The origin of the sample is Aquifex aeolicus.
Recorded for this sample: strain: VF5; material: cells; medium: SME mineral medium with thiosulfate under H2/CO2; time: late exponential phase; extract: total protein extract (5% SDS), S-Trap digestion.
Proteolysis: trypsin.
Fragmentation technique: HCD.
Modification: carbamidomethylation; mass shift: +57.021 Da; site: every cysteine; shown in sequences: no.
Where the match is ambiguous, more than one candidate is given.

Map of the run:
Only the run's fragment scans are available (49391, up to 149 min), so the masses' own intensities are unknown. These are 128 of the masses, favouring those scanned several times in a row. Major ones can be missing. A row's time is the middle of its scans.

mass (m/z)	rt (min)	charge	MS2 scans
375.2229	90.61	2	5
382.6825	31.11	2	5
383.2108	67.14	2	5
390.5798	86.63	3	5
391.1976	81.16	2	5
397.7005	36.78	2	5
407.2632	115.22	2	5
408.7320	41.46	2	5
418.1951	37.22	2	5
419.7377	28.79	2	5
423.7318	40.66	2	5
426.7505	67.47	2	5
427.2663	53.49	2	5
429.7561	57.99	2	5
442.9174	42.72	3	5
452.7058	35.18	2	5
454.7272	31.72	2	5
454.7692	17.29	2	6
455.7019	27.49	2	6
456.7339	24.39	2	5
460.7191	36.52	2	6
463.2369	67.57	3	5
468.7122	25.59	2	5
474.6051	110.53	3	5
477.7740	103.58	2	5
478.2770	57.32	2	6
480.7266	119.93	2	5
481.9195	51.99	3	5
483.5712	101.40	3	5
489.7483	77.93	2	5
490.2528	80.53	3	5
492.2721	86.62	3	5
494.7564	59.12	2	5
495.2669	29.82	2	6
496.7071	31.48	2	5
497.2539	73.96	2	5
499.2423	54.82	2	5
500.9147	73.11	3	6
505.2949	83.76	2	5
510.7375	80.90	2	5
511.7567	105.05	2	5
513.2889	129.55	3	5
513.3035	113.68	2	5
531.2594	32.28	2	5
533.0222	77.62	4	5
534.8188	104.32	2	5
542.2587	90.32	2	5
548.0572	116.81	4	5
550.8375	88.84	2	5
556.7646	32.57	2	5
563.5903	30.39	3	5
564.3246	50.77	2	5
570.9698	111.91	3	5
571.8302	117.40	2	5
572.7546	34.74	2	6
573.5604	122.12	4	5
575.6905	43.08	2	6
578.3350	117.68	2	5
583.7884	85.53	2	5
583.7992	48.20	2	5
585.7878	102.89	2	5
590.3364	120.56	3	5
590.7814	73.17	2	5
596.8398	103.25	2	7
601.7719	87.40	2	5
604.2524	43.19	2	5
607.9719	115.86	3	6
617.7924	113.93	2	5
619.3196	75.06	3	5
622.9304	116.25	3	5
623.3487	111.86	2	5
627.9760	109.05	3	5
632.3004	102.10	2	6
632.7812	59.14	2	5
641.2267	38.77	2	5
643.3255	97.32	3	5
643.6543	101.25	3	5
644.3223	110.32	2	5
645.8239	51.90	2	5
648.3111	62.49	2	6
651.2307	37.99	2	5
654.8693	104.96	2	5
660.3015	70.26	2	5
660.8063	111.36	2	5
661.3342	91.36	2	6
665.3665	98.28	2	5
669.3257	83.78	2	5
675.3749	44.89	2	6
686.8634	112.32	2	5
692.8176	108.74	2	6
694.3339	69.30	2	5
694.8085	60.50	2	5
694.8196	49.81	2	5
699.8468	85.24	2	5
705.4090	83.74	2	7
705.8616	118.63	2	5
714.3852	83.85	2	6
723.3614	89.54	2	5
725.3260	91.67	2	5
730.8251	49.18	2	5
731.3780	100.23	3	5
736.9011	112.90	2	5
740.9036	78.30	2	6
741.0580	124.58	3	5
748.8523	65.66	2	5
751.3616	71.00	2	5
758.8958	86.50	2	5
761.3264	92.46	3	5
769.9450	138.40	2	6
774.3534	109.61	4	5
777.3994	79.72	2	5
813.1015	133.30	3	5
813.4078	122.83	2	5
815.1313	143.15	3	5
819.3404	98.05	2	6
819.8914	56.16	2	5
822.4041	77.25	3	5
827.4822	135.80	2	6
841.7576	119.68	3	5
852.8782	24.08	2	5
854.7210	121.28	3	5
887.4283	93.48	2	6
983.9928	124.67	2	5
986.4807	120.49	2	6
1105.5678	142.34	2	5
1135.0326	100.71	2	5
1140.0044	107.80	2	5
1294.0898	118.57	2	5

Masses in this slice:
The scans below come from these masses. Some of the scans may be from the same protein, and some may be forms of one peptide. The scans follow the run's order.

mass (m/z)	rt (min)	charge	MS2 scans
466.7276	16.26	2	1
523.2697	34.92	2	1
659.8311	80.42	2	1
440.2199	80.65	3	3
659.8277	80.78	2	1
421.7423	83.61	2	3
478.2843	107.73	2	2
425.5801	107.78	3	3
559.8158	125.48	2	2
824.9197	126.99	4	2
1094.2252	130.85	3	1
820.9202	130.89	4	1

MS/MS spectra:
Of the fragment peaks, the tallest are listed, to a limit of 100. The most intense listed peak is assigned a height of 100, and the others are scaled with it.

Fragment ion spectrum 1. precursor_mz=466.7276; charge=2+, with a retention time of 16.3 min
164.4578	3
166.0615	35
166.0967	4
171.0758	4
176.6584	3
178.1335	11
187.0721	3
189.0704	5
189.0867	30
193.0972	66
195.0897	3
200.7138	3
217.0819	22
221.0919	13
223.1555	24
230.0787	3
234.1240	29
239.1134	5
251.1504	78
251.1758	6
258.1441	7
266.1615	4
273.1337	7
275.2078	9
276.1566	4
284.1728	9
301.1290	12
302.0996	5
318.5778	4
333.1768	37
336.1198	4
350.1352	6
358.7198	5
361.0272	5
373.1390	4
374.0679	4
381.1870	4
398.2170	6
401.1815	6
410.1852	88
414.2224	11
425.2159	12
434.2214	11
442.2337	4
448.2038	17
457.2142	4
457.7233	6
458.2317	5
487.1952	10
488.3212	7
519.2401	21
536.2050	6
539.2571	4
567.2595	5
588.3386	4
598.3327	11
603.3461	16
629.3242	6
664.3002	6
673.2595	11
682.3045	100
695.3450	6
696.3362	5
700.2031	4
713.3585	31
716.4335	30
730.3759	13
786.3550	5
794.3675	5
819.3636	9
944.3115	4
Marked peaks: 187.07 [int(AD)], 223.16 [a2], 234.12 [b4-H2O++], 251.15 [b2], 258.14 [y2-H2O], 273.13 [int(HY-CO)], 276.16 [y2], 301.13 [int(HY)], 302.10 [int(DGE)], 333.18 [y3], 350.14 [int(YAD)], 401.18 [y7-H2O++], 410.19 [y7++], 448.20 [y4], 457.72 [precursor-H2O++], 487.20 [int(HYAD)], 519.24 [y5], 664.30 [y6-H2O], 682.30 [y6], 819.36 [y7]
Call: LHYADGEK
Reliability: confident, 99%
Lower-ranked matches: -
From: Large ribosomal subunit protein uL2 (rplB, O66434)

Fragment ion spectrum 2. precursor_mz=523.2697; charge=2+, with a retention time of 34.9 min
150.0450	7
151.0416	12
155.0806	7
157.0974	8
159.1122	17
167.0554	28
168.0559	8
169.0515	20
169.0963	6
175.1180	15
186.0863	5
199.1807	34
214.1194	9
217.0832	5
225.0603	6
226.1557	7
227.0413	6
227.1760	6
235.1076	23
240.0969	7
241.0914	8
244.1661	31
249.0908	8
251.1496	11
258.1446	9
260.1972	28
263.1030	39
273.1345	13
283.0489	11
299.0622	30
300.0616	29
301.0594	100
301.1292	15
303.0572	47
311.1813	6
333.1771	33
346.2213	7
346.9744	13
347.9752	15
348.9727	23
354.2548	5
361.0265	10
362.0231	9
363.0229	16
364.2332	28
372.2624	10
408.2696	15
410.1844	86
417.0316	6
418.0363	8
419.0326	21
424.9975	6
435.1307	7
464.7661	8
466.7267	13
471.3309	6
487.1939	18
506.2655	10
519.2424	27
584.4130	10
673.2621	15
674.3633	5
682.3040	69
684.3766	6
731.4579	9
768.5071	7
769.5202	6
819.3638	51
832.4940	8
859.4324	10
Compared with scan 1, the neutral mass is about 113.08 Da heavier. The peaks in common include scan 1's y3, y5, y6, y7 and y7++. Shifted by that mass: that scan's b2 to 364.23 (b3 here).
Marked peaks: 199.18 [a2], 227.18 [b2], 258.14 [y2-H2O], 333.18 [y3], 346.22 [b3-H2O], 364.23 [b3], 410.18 [y7++], 466.73 [y8++], 487.19 [int(HYAD)], 519.24 [y5], 682.30 [y6], 819.36 [y7]
Call: LLHYADGEK
Reliability: confident, 99%
Lower-ranked matches: -
From: Large ribosomal subunit protein uL2 (rplB, O66434)

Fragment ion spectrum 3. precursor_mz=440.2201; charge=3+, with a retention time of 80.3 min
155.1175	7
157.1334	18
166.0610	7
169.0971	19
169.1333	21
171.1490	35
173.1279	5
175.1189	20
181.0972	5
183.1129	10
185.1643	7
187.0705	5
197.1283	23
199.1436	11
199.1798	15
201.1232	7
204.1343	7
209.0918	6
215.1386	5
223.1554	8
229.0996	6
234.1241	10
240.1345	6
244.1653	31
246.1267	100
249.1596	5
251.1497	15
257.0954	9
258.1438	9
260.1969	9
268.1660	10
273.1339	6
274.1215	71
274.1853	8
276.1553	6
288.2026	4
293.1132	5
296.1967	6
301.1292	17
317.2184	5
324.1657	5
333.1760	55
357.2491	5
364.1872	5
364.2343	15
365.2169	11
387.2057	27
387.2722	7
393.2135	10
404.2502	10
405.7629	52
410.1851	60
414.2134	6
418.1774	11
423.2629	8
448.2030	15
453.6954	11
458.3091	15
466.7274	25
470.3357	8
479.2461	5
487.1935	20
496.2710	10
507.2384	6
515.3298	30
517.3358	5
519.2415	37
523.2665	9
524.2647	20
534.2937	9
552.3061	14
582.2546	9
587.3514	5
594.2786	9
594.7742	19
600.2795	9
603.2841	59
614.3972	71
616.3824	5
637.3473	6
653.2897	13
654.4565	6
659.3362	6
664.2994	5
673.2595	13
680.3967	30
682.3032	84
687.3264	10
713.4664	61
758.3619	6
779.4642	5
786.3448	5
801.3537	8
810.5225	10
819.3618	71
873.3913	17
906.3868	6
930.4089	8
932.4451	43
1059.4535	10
Compared with scan 2, the neutral mass is about 273.11 Da heavier. Recurring here: that scan's y3, y5, y6, y7, y7++ and y8++. Moved by the same mass: that scan's b3 to 637.35 (b5 here).
Marked peaks: 187.07 [int(AD)], 223.16 [int(LH-CO)], 246.13 [a2], 251.15 [int(LH)], 258.14 [y2-H2O], 273.13 [int(HY-CO)], 274.12 [b2], 276.16 [y2], 301.13 [int(HY)], 333.18 [y3], 364.23 [int(LLH)], 387.21 [b3], 410.19 [y7++], 414.21 [int(LHY)], 448.20 [y4], 466.73 [y8++], 487.19 [int(HYAD)], 519.24 [y5], 523.27 [y9++], 524.26 [int(CLLH)], 594.28 [y10-H2O++], 594.77 [y10-NH3++], 603.28 [y10++], 637.35 [b5], 664.30 [y6-H2O], 682.30 [y6], 801.35 [y7-H2O], 819.36 [y7], 932.45 [y8]
Call: ICLLHYADGEK
Reliability: confident, 99%
Lower-ranked matches: -
From: Large ribosomal subunit protein uL2 (rplB, O66434)

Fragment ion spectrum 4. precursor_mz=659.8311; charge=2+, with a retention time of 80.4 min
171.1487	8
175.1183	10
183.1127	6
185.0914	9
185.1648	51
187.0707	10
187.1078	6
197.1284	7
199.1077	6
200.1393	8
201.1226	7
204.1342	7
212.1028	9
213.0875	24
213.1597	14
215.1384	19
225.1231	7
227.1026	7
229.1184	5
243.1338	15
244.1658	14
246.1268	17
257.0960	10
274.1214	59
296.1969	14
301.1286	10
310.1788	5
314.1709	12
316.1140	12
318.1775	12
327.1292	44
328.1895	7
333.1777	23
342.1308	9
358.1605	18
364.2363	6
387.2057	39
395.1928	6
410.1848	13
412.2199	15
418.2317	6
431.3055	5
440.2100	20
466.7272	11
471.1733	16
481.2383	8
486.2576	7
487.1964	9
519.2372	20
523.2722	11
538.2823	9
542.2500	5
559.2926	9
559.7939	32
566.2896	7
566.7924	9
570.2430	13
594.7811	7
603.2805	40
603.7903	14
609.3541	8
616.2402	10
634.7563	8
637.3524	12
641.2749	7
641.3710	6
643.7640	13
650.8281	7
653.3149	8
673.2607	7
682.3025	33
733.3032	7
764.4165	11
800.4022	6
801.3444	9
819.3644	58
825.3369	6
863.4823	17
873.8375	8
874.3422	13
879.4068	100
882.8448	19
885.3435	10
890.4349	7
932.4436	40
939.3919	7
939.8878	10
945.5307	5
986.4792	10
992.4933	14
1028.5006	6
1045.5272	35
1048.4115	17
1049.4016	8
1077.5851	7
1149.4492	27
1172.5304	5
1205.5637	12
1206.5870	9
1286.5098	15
Same neutral mass as scan 3, in a different charge state and at about the same time. Shared peaks include that scan's y5, y6, y7, y7++, y8, y8++, y9++ and y10++.
Marked peaks: 246.13 [a2], 274.12 [b2], 310.18 [b5-H2O++], 333.18 [y3], 364.24 [int(LLH)], 387.21 [b3], 410.18 [y7++], 466.73 [y8++], 487.20 [int(HYAD)], 519.24 [y5], 523.27 [y9++], 594.78 [y10-NH3++], 603.28 [y10++], 609.35 [a5], 637.35 [b5], 650.83 [precursor-H2O++], 682.30 [y6], 800.40 [b6], 801.34 [y7-H2O], 819.36 [y7], 932.44 [y8], 986.48 [b8], 1028.50 [y9-NH3], 1045.53 [y9], 1172.53 [b10], 1205.56 [y10]
Call: ICLLHYADGEK
Reliability: fairly confident, 90%
Lower-ranked matches: -
From: Large ribosomal subunit protein uL2 (rplB, O66434)

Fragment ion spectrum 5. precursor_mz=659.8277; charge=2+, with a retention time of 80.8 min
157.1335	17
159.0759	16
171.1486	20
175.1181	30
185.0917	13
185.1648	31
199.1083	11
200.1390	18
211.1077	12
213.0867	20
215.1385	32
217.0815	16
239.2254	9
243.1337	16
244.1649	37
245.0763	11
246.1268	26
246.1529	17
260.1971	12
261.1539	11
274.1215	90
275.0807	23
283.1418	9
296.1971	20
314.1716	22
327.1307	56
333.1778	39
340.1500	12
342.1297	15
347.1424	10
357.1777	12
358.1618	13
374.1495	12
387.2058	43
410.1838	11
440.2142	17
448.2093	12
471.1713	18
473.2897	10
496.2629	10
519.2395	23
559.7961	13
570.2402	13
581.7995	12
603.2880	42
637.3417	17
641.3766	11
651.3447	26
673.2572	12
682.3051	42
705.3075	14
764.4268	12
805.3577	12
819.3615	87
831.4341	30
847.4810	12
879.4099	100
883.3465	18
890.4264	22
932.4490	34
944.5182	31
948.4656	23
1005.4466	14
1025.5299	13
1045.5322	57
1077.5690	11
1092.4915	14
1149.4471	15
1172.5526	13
The same neutral mass as scan 3, at another charge and at about the same time. Shared peaks include scan 3's y3, y4, y5, y6, y7, y7++, y8 and y10++.
Marked peaks: 246.13 [a2], 274.12 [b2], 333.18 [y3], 387.21 [b3], 410.18 [y7++], 448.21 [y4], 519.24 [y5], 603.29 [y10++], 637.34 [b5], 682.31 [y6], 819.36 [y7], 932.45 [y8], 1045.53 [y9], 1172.55 [b10]
Call: ICLLHYADGEK
Reliability: confident, 99%
Lower-ranked matches: -
From: Large ribosomal subunit protein uL2 (rplB, O66434)

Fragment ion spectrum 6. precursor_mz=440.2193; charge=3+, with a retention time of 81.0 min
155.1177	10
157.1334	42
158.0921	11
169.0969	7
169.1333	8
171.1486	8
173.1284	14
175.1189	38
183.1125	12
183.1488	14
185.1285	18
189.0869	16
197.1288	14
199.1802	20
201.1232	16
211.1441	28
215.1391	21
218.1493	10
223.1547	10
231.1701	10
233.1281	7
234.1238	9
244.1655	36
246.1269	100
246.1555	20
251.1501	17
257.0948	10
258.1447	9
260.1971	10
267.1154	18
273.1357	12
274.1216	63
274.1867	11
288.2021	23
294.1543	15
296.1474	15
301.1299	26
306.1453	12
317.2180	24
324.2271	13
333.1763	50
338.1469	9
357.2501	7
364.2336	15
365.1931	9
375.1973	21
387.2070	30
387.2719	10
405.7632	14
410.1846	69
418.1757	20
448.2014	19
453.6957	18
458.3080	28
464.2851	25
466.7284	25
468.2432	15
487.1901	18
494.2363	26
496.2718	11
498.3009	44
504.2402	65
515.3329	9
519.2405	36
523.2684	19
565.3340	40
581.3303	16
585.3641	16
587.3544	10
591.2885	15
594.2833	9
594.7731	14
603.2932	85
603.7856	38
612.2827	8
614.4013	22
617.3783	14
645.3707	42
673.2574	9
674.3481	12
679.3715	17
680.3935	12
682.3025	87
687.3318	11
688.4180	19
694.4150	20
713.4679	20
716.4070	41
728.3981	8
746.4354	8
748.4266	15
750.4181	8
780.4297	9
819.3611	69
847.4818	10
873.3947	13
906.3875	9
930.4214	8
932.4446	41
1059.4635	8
The same precursor as scan 3. Shared peaks include that scan's y4, y5, y6, y7, y7++, y8, y8++ and y9++.
Marked peaks: 246.13 [a2], 258.14 [y2-H2O], 274.12 [b2], 333.18 [y3], 364.23 [int(LLH)], 387.21 [b3], 410.18 [y7++], 448.20 [y4], 466.73 [y8++], 487.19 [int(HYAD)], 519.24 [y5], 523.27 [y9++], 594.28 [y10-H2O++], 594.77 [y10-NH3++], 682.30 [y6], 819.36 [y7], 932.44 [y8]
Call: ICLLHYADGEK
Reliability: confident, 99%
Lower-ranked matches: -
From: Large ribosomal subunit protein uL2 (rplB, O66434)

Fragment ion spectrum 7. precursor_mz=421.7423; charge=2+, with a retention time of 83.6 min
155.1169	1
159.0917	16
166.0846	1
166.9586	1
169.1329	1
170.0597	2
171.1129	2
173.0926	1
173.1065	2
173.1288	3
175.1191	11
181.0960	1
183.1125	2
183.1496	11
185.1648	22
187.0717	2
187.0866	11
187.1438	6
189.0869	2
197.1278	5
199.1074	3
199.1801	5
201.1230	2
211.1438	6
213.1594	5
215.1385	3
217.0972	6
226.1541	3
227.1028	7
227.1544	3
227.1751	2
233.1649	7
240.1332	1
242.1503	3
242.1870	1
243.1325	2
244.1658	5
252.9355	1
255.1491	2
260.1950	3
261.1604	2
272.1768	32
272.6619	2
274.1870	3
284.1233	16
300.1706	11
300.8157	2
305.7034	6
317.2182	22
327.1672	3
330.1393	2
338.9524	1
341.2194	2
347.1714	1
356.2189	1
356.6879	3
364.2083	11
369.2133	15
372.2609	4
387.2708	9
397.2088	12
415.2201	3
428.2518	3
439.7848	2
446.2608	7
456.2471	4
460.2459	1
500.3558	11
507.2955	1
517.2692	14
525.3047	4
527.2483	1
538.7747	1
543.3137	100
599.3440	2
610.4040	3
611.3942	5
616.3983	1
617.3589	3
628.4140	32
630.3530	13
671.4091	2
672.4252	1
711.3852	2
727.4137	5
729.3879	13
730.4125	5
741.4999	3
Marked peaks: 159.09 [Imm-W], 242.19 [y2-H2O], 260.20 [y2], 272.18 [a2], 284.12 [int(PEG)], 300.17 [b2], 317.22 [y3], 356.69 [y6-NH3++], 397.21 [int(PEGL)], 428.25 [y4-H2O], 446.26 [y4], 525.30 [y5-H2O], 543.31 [y5], 711.39 [y6-H2O], 729.39 [y6]
Call: IWPEGLK
Reliability: confident, 98%
Lower-ranked matches: -
From: Large ribosomal subunit protein uL2 (rplB, O66434)

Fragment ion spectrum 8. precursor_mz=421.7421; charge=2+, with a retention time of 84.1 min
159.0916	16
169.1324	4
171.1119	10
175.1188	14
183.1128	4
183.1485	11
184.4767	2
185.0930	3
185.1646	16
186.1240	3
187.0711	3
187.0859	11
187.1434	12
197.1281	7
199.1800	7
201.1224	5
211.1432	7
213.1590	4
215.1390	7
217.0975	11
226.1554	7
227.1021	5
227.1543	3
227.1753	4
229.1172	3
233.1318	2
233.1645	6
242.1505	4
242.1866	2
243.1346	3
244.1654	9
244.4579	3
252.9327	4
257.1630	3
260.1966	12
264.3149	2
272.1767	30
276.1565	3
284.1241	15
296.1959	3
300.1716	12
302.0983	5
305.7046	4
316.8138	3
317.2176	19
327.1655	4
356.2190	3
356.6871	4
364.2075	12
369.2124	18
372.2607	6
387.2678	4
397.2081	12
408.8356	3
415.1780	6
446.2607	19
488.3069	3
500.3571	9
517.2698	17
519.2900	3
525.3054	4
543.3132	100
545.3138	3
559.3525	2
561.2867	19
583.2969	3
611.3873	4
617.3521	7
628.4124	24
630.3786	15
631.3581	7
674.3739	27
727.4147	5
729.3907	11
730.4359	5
The same precursor as scan 7. The peaks in common include that scan's b2, y2, y3, y4, y5 and y6.
Marked peaks: 159.09 [Imm-W], 242.19 [y2-H2O], 260.20 [y2], 272.18 [a2], 284.12 [int(PEG)], 300.17 [b2], 317.22 [y3], 356.69 [y6-NH3++], 397.21 [int(PEGL)], 446.26 [y4], 525.31 [y5-H2O], 543.31 [y5], 729.39 [y6]
Call: IWPEGLK
Reliability: confident, 98%
Lower-ranked matches: -
From: Large ribosomal subunit protein uL2 (rplB, O66434)

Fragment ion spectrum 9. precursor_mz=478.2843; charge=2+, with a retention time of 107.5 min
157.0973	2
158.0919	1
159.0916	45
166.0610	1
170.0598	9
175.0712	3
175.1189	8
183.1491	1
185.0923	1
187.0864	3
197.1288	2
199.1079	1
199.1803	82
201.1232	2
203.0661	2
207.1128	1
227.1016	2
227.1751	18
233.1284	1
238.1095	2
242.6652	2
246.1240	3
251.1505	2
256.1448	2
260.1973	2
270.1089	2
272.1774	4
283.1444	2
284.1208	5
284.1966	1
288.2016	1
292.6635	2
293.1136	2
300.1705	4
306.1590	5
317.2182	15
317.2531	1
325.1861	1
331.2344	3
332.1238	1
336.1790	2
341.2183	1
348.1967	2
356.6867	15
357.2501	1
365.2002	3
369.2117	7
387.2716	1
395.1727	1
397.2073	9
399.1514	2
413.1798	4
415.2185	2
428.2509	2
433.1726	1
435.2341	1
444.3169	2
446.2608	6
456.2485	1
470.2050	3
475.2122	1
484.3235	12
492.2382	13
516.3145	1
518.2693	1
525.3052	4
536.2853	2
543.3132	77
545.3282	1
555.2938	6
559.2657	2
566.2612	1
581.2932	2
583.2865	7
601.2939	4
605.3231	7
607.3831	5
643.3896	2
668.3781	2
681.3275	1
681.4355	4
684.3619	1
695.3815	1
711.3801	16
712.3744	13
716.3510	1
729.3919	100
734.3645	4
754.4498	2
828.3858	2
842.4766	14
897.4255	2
Relative to scan 7, this peptide measures about 113.08 Da heavier. Shared peaks include that scan's y2, y3, y4, y5 and y6.
Marked peaks: 159.09 [Imm-W], 199.11 [int(PE-CO)], 199.18 [a2], 227.10 [int(PE)], 227.18 [b2], 260.20 [y2], 272.18 [int(IW-CO)], 300.17 [int(IW)], 317.22 [y3], 356.69 [y6-NH3++], 365.20 [y6++], 395.17 [int(WPE-H2O)], 397.21 [int(PEGL)], 413.18 [int(WPE)], 428.25 [y4-H2O], 446.26 [y4], 470.21 [int(WPEG)], 525.31 [y5-H2O], 543.31 [y5], 711.38 [y6-H2O], 729.39 [y6], 842.48 [y7]
Call: IIWPEGLK
Reliability: confident, 99%
Lower-ranked matches: -
From: Large ribosomal subunit protein uL2 (rplB, O66434)

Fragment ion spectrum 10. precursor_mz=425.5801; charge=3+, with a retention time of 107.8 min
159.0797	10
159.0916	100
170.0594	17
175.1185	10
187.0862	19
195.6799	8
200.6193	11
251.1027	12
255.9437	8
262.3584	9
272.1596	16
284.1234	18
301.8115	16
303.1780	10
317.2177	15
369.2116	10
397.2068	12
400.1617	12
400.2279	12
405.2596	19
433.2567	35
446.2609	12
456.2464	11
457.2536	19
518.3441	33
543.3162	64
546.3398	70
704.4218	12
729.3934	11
Compared with scan 9, this peptide measures about 319.16 Da heavier. The peaks in common include scan 9's y3, y4, y5 and y6. Moved by the same mass: that scan's b2 to 546.34 (b4 here).
Marked peaks: 159.09 [Imm-W], 272.16 [y5++], 284.12 [int(PEG)], 317.22 [y3], 397.21 [int(PEGL)], 405.26 [a3], 433.26 [b3], 446.26 [y4], 518.34 [a4], 543.32 [y5], 546.34 [b4], 729.39 [y6]
Call: RYIIWPEGLK
Reliability: confident, 99%
Lower-ranked matches: -
From: Large ribosomal subunit protein uL2 (rplB, O66434)

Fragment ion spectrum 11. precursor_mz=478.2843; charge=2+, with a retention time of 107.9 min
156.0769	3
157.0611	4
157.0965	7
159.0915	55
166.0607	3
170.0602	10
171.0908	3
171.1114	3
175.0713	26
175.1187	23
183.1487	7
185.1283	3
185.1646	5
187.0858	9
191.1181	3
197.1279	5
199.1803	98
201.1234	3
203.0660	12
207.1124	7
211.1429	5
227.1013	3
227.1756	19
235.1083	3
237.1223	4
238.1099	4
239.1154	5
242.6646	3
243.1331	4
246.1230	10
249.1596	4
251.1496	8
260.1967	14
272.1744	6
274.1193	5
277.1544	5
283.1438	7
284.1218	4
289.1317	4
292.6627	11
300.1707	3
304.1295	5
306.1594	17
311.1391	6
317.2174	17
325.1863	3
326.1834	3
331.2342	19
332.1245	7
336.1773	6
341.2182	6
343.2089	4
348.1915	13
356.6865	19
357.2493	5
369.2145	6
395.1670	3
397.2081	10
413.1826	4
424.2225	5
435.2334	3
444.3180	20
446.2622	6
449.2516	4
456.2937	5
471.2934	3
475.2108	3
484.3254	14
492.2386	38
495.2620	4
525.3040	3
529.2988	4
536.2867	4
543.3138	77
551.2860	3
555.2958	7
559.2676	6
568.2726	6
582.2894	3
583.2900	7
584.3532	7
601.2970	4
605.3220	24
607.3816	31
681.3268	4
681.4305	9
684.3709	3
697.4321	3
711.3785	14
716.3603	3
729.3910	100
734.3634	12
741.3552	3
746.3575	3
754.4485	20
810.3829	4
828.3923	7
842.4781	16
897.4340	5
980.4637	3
Same precursor as scan 9 and at about the same time. The peaks in common include that scan's b2, y2, y3, y4, y5, y6 and y7.
Marked peaks: 159.09 [Imm-W], 171.11 [int(GL)], 199.18 [a2], 227.10 [int(PE)], 227.18 [b2], 260.20 [y2], 272.17 [int(IW-CO)], 284.12 [int(PEG)], 300.17 [int(IW)], 317.22 [y3], 356.69 [y6-NH3++], 397.21 [int(PEGL)], 413.18 [int(WPE)], 446.26 [y4], 525.30 [y5-H2O], 543.31 [y5], 711.38 [y6-H2O], 729.39 [y6], 842.48 [y7]
Call: IIWPEGLK
Reliability: confident, 99%
Lower-ranked matches: -
From: Large ribosomal subunit protein uL2 (rplB, O66434)

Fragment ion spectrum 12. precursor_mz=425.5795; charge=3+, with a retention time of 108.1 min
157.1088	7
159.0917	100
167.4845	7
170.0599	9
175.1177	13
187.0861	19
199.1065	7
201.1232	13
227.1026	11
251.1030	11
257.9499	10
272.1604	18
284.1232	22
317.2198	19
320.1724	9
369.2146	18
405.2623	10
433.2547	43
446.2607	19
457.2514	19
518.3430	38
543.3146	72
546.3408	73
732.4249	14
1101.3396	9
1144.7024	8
Same precursor as scan 10 and at about the same time. The peaks in common include scan 10's b3, b4, y3, y4, y5 and y5++.
Marked peaks: 159.09 [Imm-W], 199.11 [int(PE-CO)], 227.10 [int(PE)], 272.16 [y5++], 284.12 [int(PEG)], 317.22 [y3], 320.17 [b2], 405.26 [a3], 433.25 [b3], 446.26 [y4], 518.34 [a4], 543.31 [y5], 546.34 [b4], 732.42 [b5]
Call: RYIIWPEGLK
Reliability: confident, 99%
Lower-ranked matches: -
From: Large ribosomal subunit protein uL2 (rplB, O66434)

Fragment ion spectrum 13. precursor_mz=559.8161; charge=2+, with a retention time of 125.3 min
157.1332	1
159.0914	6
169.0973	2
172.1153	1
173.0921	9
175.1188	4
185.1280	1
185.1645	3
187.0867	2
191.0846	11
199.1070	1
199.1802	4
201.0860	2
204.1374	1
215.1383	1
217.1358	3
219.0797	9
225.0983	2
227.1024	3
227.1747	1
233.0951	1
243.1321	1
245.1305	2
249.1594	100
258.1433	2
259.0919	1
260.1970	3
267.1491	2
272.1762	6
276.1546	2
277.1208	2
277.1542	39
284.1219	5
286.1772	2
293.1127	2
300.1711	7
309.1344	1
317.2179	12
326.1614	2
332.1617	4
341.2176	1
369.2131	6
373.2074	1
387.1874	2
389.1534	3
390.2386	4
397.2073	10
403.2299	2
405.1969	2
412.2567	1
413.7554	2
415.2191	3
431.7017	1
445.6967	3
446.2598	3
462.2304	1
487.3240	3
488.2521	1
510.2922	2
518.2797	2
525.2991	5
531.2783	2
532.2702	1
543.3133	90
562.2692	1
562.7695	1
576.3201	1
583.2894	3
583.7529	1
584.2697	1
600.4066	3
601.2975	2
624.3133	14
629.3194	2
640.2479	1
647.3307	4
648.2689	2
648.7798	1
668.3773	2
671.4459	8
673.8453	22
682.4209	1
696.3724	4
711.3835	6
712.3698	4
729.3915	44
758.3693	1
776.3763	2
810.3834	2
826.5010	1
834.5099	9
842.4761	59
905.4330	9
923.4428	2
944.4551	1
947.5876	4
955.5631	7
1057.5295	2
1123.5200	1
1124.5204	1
Compared with scan 12, the neutral mass is about 156.10 Da lighter. Shared peaks include scan 12's y3, y4 and y5. Moved by the same mass: that scan's b3 to 277.15 (b2 here), b4 to 390.24 (b3 here), b5 to 576.32 (b4 here).
Marked peaks: 159.09 [Imm-W], 199.11 [int(PE-CO)], 199.18 [int(II-CO)], 227.10 [int(PE)], 227.17 [int(II)], 249.16 [a2], 260.20 [y2], 272.18 [int(IW-CO)], 277.15 [b2], 284.12 [int(PEG)], 300.17 [int(IW)], 317.22 [y3], 390.24 [b3], 397.21 [int(PEGL)], 446.26 [y4], 525.30 [y5-H2O], 543.31 [y5], 576.32 [b4], 711.38 [y6-H2O], 712.37 [y6-NH3], 729.39 [y6], 842.48 [y7], 955.56 [y8]
Call: YIIWPEGLK
Reliability: confident, 99%
Lower-ranked matches: -
From: Large ribosomal subunit protein uL2 (rplB, O66434)
Probably co-isolated: SMIVWRPFEEVER/3 at m/z 559.95, with 175.12 [y1], 219.08 [b2], 332.16 [b3], 403.23 [y3], 532.27 [y4], 905.43 [y7]

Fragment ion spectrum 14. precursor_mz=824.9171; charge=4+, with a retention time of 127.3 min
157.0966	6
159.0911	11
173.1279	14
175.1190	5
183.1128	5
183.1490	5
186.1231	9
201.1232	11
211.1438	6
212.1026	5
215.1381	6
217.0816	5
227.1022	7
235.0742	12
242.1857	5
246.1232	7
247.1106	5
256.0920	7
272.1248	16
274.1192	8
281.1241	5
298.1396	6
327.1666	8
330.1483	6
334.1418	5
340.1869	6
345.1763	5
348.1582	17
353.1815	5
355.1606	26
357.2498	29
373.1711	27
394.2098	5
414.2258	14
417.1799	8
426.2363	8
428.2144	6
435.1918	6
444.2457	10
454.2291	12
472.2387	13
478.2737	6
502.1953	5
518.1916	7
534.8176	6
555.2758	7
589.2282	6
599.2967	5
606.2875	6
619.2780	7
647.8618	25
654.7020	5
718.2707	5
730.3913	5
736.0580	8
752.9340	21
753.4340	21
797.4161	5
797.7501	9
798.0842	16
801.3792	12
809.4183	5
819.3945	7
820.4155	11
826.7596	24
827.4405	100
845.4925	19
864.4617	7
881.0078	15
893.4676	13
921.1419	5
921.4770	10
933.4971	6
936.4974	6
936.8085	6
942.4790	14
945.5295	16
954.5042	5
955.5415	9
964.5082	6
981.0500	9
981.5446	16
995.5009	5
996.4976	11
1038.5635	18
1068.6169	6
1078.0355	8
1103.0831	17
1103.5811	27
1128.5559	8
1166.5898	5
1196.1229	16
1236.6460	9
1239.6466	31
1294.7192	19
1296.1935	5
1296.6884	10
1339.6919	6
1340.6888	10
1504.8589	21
Marked peaks: 157.10 [b2], 159.09 [Imm-W], 173.13 [int(TV-CO)], 183.11 [int(TV-H2O)], 183.15 [int(PL-CO)], 186.12 [int(GK)], 201.12 [int(TV)], 211.14 [int(PL)], 217.08 [int(DT)], 227.10 [int(PE)], 235.07 [int(M[+15.9949]S)], 242.19 [y2-H2O], 246.12 [int(SW-CO)], 247.11 [int(VM[+15.9949])], 272.12 [b3], 274.12 [int(SW)], 330.15 [int(TVM[+15.9949]-H2O)], 334.14 [int(VM[+15.9949]S)], 340.19 [int(LPE)], 345.18 [a4], 348.16 [int(TVM[+15.9949])], 355.16 [b4-H2O], 357.25 [y3], 373.17 [b4], 414.23 [y8++], 435.19 [int(TVM[+15.9949]S)], 444.25 [a5], 454.23 [b5-H2O], 472.24 [b5], 478.27 [y9++], 502.20 [int(WEDA)], 518.19 [int(SWED)], 534.82 [y10++], 555.28 [b6-CH4SO], 619.28 [b6], 647.86 [y12++], 730.39 [y7], 752.93 [y14++], 753.43 [y14++ M+1], 797.75 [y22+++], 798.08 [y22+++ M+1], 801.38 [b8-H2O], 819.39 [b8], 820.42 [precursor-H2O++++], 826.76 [y23+++], 827.44 [y8], 845.49 [y16++], 864.46 [y24+++], 881.01 [y17++], 893.47 [y25+++], 942.48 [y26+++], 945.53 [y18++], 955.54 [y9], 981.05 [y19++], 981.54 [y19++ M+1], 1038.56 [y20++], 1068.62 [y10], 1103.08 [y21++], 1103.58 [y21++ M+1], 1196.12 [y22++], 1239.65 [y23++], 1294.72 [y12], 1296.19 [y24++], 1296.69 [y24++ M+1], 1339.69 [y25++], 1504.86 [y14]
Call: VGDTVM[+15.9949]SISWEDAEAGKPLPEIKPGNAMPLK
Reliability: confident, 99%
Lower-ranked matches: -
From: Large ribosomal subunit protein uL2 (rplB, O66434)

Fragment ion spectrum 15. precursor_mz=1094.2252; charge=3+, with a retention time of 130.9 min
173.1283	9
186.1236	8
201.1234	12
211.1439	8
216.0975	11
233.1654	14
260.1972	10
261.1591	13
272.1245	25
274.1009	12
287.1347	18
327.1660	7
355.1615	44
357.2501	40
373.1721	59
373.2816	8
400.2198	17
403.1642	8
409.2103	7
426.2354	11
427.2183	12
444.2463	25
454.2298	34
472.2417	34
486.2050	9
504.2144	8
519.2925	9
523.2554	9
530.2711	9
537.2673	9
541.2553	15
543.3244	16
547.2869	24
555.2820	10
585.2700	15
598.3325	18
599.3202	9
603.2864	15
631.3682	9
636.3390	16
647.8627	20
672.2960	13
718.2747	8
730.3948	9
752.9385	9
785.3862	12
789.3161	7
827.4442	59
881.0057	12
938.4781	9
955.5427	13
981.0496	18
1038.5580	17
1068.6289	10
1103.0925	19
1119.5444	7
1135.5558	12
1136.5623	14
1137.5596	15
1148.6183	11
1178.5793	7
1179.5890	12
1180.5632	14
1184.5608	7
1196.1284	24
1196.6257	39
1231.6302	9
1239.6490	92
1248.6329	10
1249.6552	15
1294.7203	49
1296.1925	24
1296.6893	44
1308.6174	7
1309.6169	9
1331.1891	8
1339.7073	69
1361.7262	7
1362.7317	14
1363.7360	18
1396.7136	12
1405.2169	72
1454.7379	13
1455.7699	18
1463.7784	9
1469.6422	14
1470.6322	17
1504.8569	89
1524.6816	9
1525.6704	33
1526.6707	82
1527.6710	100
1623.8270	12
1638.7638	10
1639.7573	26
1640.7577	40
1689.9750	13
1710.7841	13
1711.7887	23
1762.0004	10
Against scan 14, this peptide measures about 15.99 Da lighter. Shared peaks include that scan's y17++, y19++, y20++, y21++, y22++, y23++, y24++ and y25++. Shifted by that mass: scan 14's b6 to 603.29.
Marked peaks: 173.13 [int(TV-CO)], 186.12 [int(GK)], 201.12 [int(TV)], 211.14 [int(PL)], 260.20 [y2], 272.12 [b3], 355.16 [b4-H2O], 357.25 [y3], 373.17 [b4], 403.16 [int(SWE)], 444.25 [a5], 454.23 [b5-H2O], 472.24 [b5], 585.27 [b6-H2O], 603.29 [b6], 647.86 [y12++], 672.30 [b7-H2O], 730.39 [y7], 752.94 [y14++], 785.39 [b8-H2O], 827.44 [y8], 881.01 [y17++], 955.54 [y9], 981.05 [y19++], 1038.56 [y20++], 1068.63 [y10], 1103.09 [y21++], 1196.13 [y22++], 1196.63 [y22++ M+1], 1239.65 [y23++], 1294.72 [y12], 1296.19 [y24++], 1296.69 [y24++ M+1], 1331.19 [y25-NH3++], 1339.71 [y25++], 1396.71 [y26-NH3++], 1405.22 [y26++], 1454.74 [y27++], 1504.86 [y14], 1689.98 [y16]
Call: VGDTVMSISWEDAEAGKPLPEIKPGNAMPLK
Reliability: confident, 99%
Lower-ranked matches: -
From: Large ribosomal subunit protein uL2 (rplB, O66434)

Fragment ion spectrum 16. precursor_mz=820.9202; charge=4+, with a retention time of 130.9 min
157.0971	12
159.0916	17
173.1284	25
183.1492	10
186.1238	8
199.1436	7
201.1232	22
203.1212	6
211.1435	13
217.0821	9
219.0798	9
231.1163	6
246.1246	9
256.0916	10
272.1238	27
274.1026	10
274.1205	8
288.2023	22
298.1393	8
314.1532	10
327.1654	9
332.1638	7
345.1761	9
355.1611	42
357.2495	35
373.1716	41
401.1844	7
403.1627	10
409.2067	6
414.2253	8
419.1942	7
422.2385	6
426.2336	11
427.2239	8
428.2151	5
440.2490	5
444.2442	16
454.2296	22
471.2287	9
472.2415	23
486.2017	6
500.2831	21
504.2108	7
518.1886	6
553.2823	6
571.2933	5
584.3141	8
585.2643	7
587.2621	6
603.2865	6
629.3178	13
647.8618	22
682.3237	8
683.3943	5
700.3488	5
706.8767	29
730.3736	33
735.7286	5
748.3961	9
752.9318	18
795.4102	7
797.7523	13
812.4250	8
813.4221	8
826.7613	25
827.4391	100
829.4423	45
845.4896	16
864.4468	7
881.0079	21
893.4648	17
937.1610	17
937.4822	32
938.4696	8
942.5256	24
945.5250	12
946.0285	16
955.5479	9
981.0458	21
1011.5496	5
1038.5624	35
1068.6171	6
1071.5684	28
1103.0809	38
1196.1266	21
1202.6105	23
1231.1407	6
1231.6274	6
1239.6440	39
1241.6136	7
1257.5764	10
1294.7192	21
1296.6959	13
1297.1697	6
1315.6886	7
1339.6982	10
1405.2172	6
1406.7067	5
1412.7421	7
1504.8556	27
The same neutral mass as scan 15, in a different charge state and at about the same time. The peaks in common include that scan's y17++, y19++, y20++, y21++, y22++, y23++, y25++ and y26++.
Marked peaks: 157.10 [b2], 159.09 [Imm-W], 173.13 [int(TV-CO)], 183.15 [int(PL-CO)], 186.12 [int(GK)], 201.12 [int(TV)], 203.12 [int(VM-CO)], 211.14 [int(PL)], 217.08 [int(DT)], 219.08 [int(MS)], 231.12 [int(VM)], 246.12 [int(SW-CO)], 256.09 [int(GDT-H2O)], 272.12 [b3], 274.10 [int(GDT)], 274.12 [int(SW)], 314.15 [int(TVM-H2O)], 332.16 [int(TVM)], 345.18 [a4], 355.16 [b4-H2O], 357.25 [y3], 373.17 [b4], 403.16 [int(SWE)], 414.23 [y8++], 419.19 [int(TVMS)], 444.24 [a5], 454.23 [b5-H2O], 472.24 [b5], 518.19 [int(SWED)], 585.26 [b6-H2O], 603.29 [b6], 647.86 [y12++], 735.73 [y21+++], 752.93 [y14++], 797.75 [y22+++], 826.76 [y23+++], 827.44 [y8], 845.49 [y16++], 864.45 [y24+++], 881.01 [y17++], 893.46 [y25+++], 945.53 [y18++], 946.03 [y18++ M+1], 955.55 [y9], 981.05 [y19++], 1038.56 [y20++], 1068.62 [y10], 1103.08 [y21++], 1196.13 [y22++], 1239.64 [y23++], 1294.72 [y12], 1339.70 [y25++], 1405.22 [y26++], 1504.86 [y14]
Call: VGDTVMSISWEDAEAGKPLPEIKPGNAMPLK
Reliability: confident, 99%
Lower-ranked matches: -
From: Large ribosomal subunit protein uL2 (rplB, O66434)
Probably co-isolated: AGTPLMEIVTEPDIR/2 at m/z 821.43, with 288.20 [y2], 327.17 [b4], 440.25 [b5], 500.28 [y4], 571.29 [b6], 730.37 [y6], 813.42 [b8], 829.44 [y7], 942.53 [y8], 1071.57 [y9], 1202.61 [y10], 1315.69 [y11], 1412.74 [y12]

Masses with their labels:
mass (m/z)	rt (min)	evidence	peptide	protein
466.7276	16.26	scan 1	LHYADGEK	rplB
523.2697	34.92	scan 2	LLHYADGEK	rplB
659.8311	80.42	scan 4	ICLLHYADGEK	rplB
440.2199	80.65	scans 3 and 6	ICLLHYADGEK	rplB
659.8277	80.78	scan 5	ICLLHYADGEK	rplB
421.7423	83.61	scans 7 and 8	IWPEGLK	rplB
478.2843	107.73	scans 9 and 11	IIWPEGLK	rplB
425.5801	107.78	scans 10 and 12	RYIIWPEGLK	rplB
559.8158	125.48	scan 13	YIIWPEGLK	rplB
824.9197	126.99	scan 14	VGDTVM[+15.9949]SISWEDAEAGKPLPEIKPGNAMPLK	rplB
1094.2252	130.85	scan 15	VGDTVMSISWEDAEAGKPLPEIKPGNAMPLK	rplB
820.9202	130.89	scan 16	VGDTVMSISWEDAEAGKPLPEIKPGNAMPLK	rplB

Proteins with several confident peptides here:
- Scans 1, 2, 3, 4, 5, 6, 7, 8, 9, 10, 11, 12, 13, 14, 15 and 16: 8 peptides of Large ribosomal subunit protein uL2 (rplB, O66434). These scans cover residues 107-158 of its 304 residues.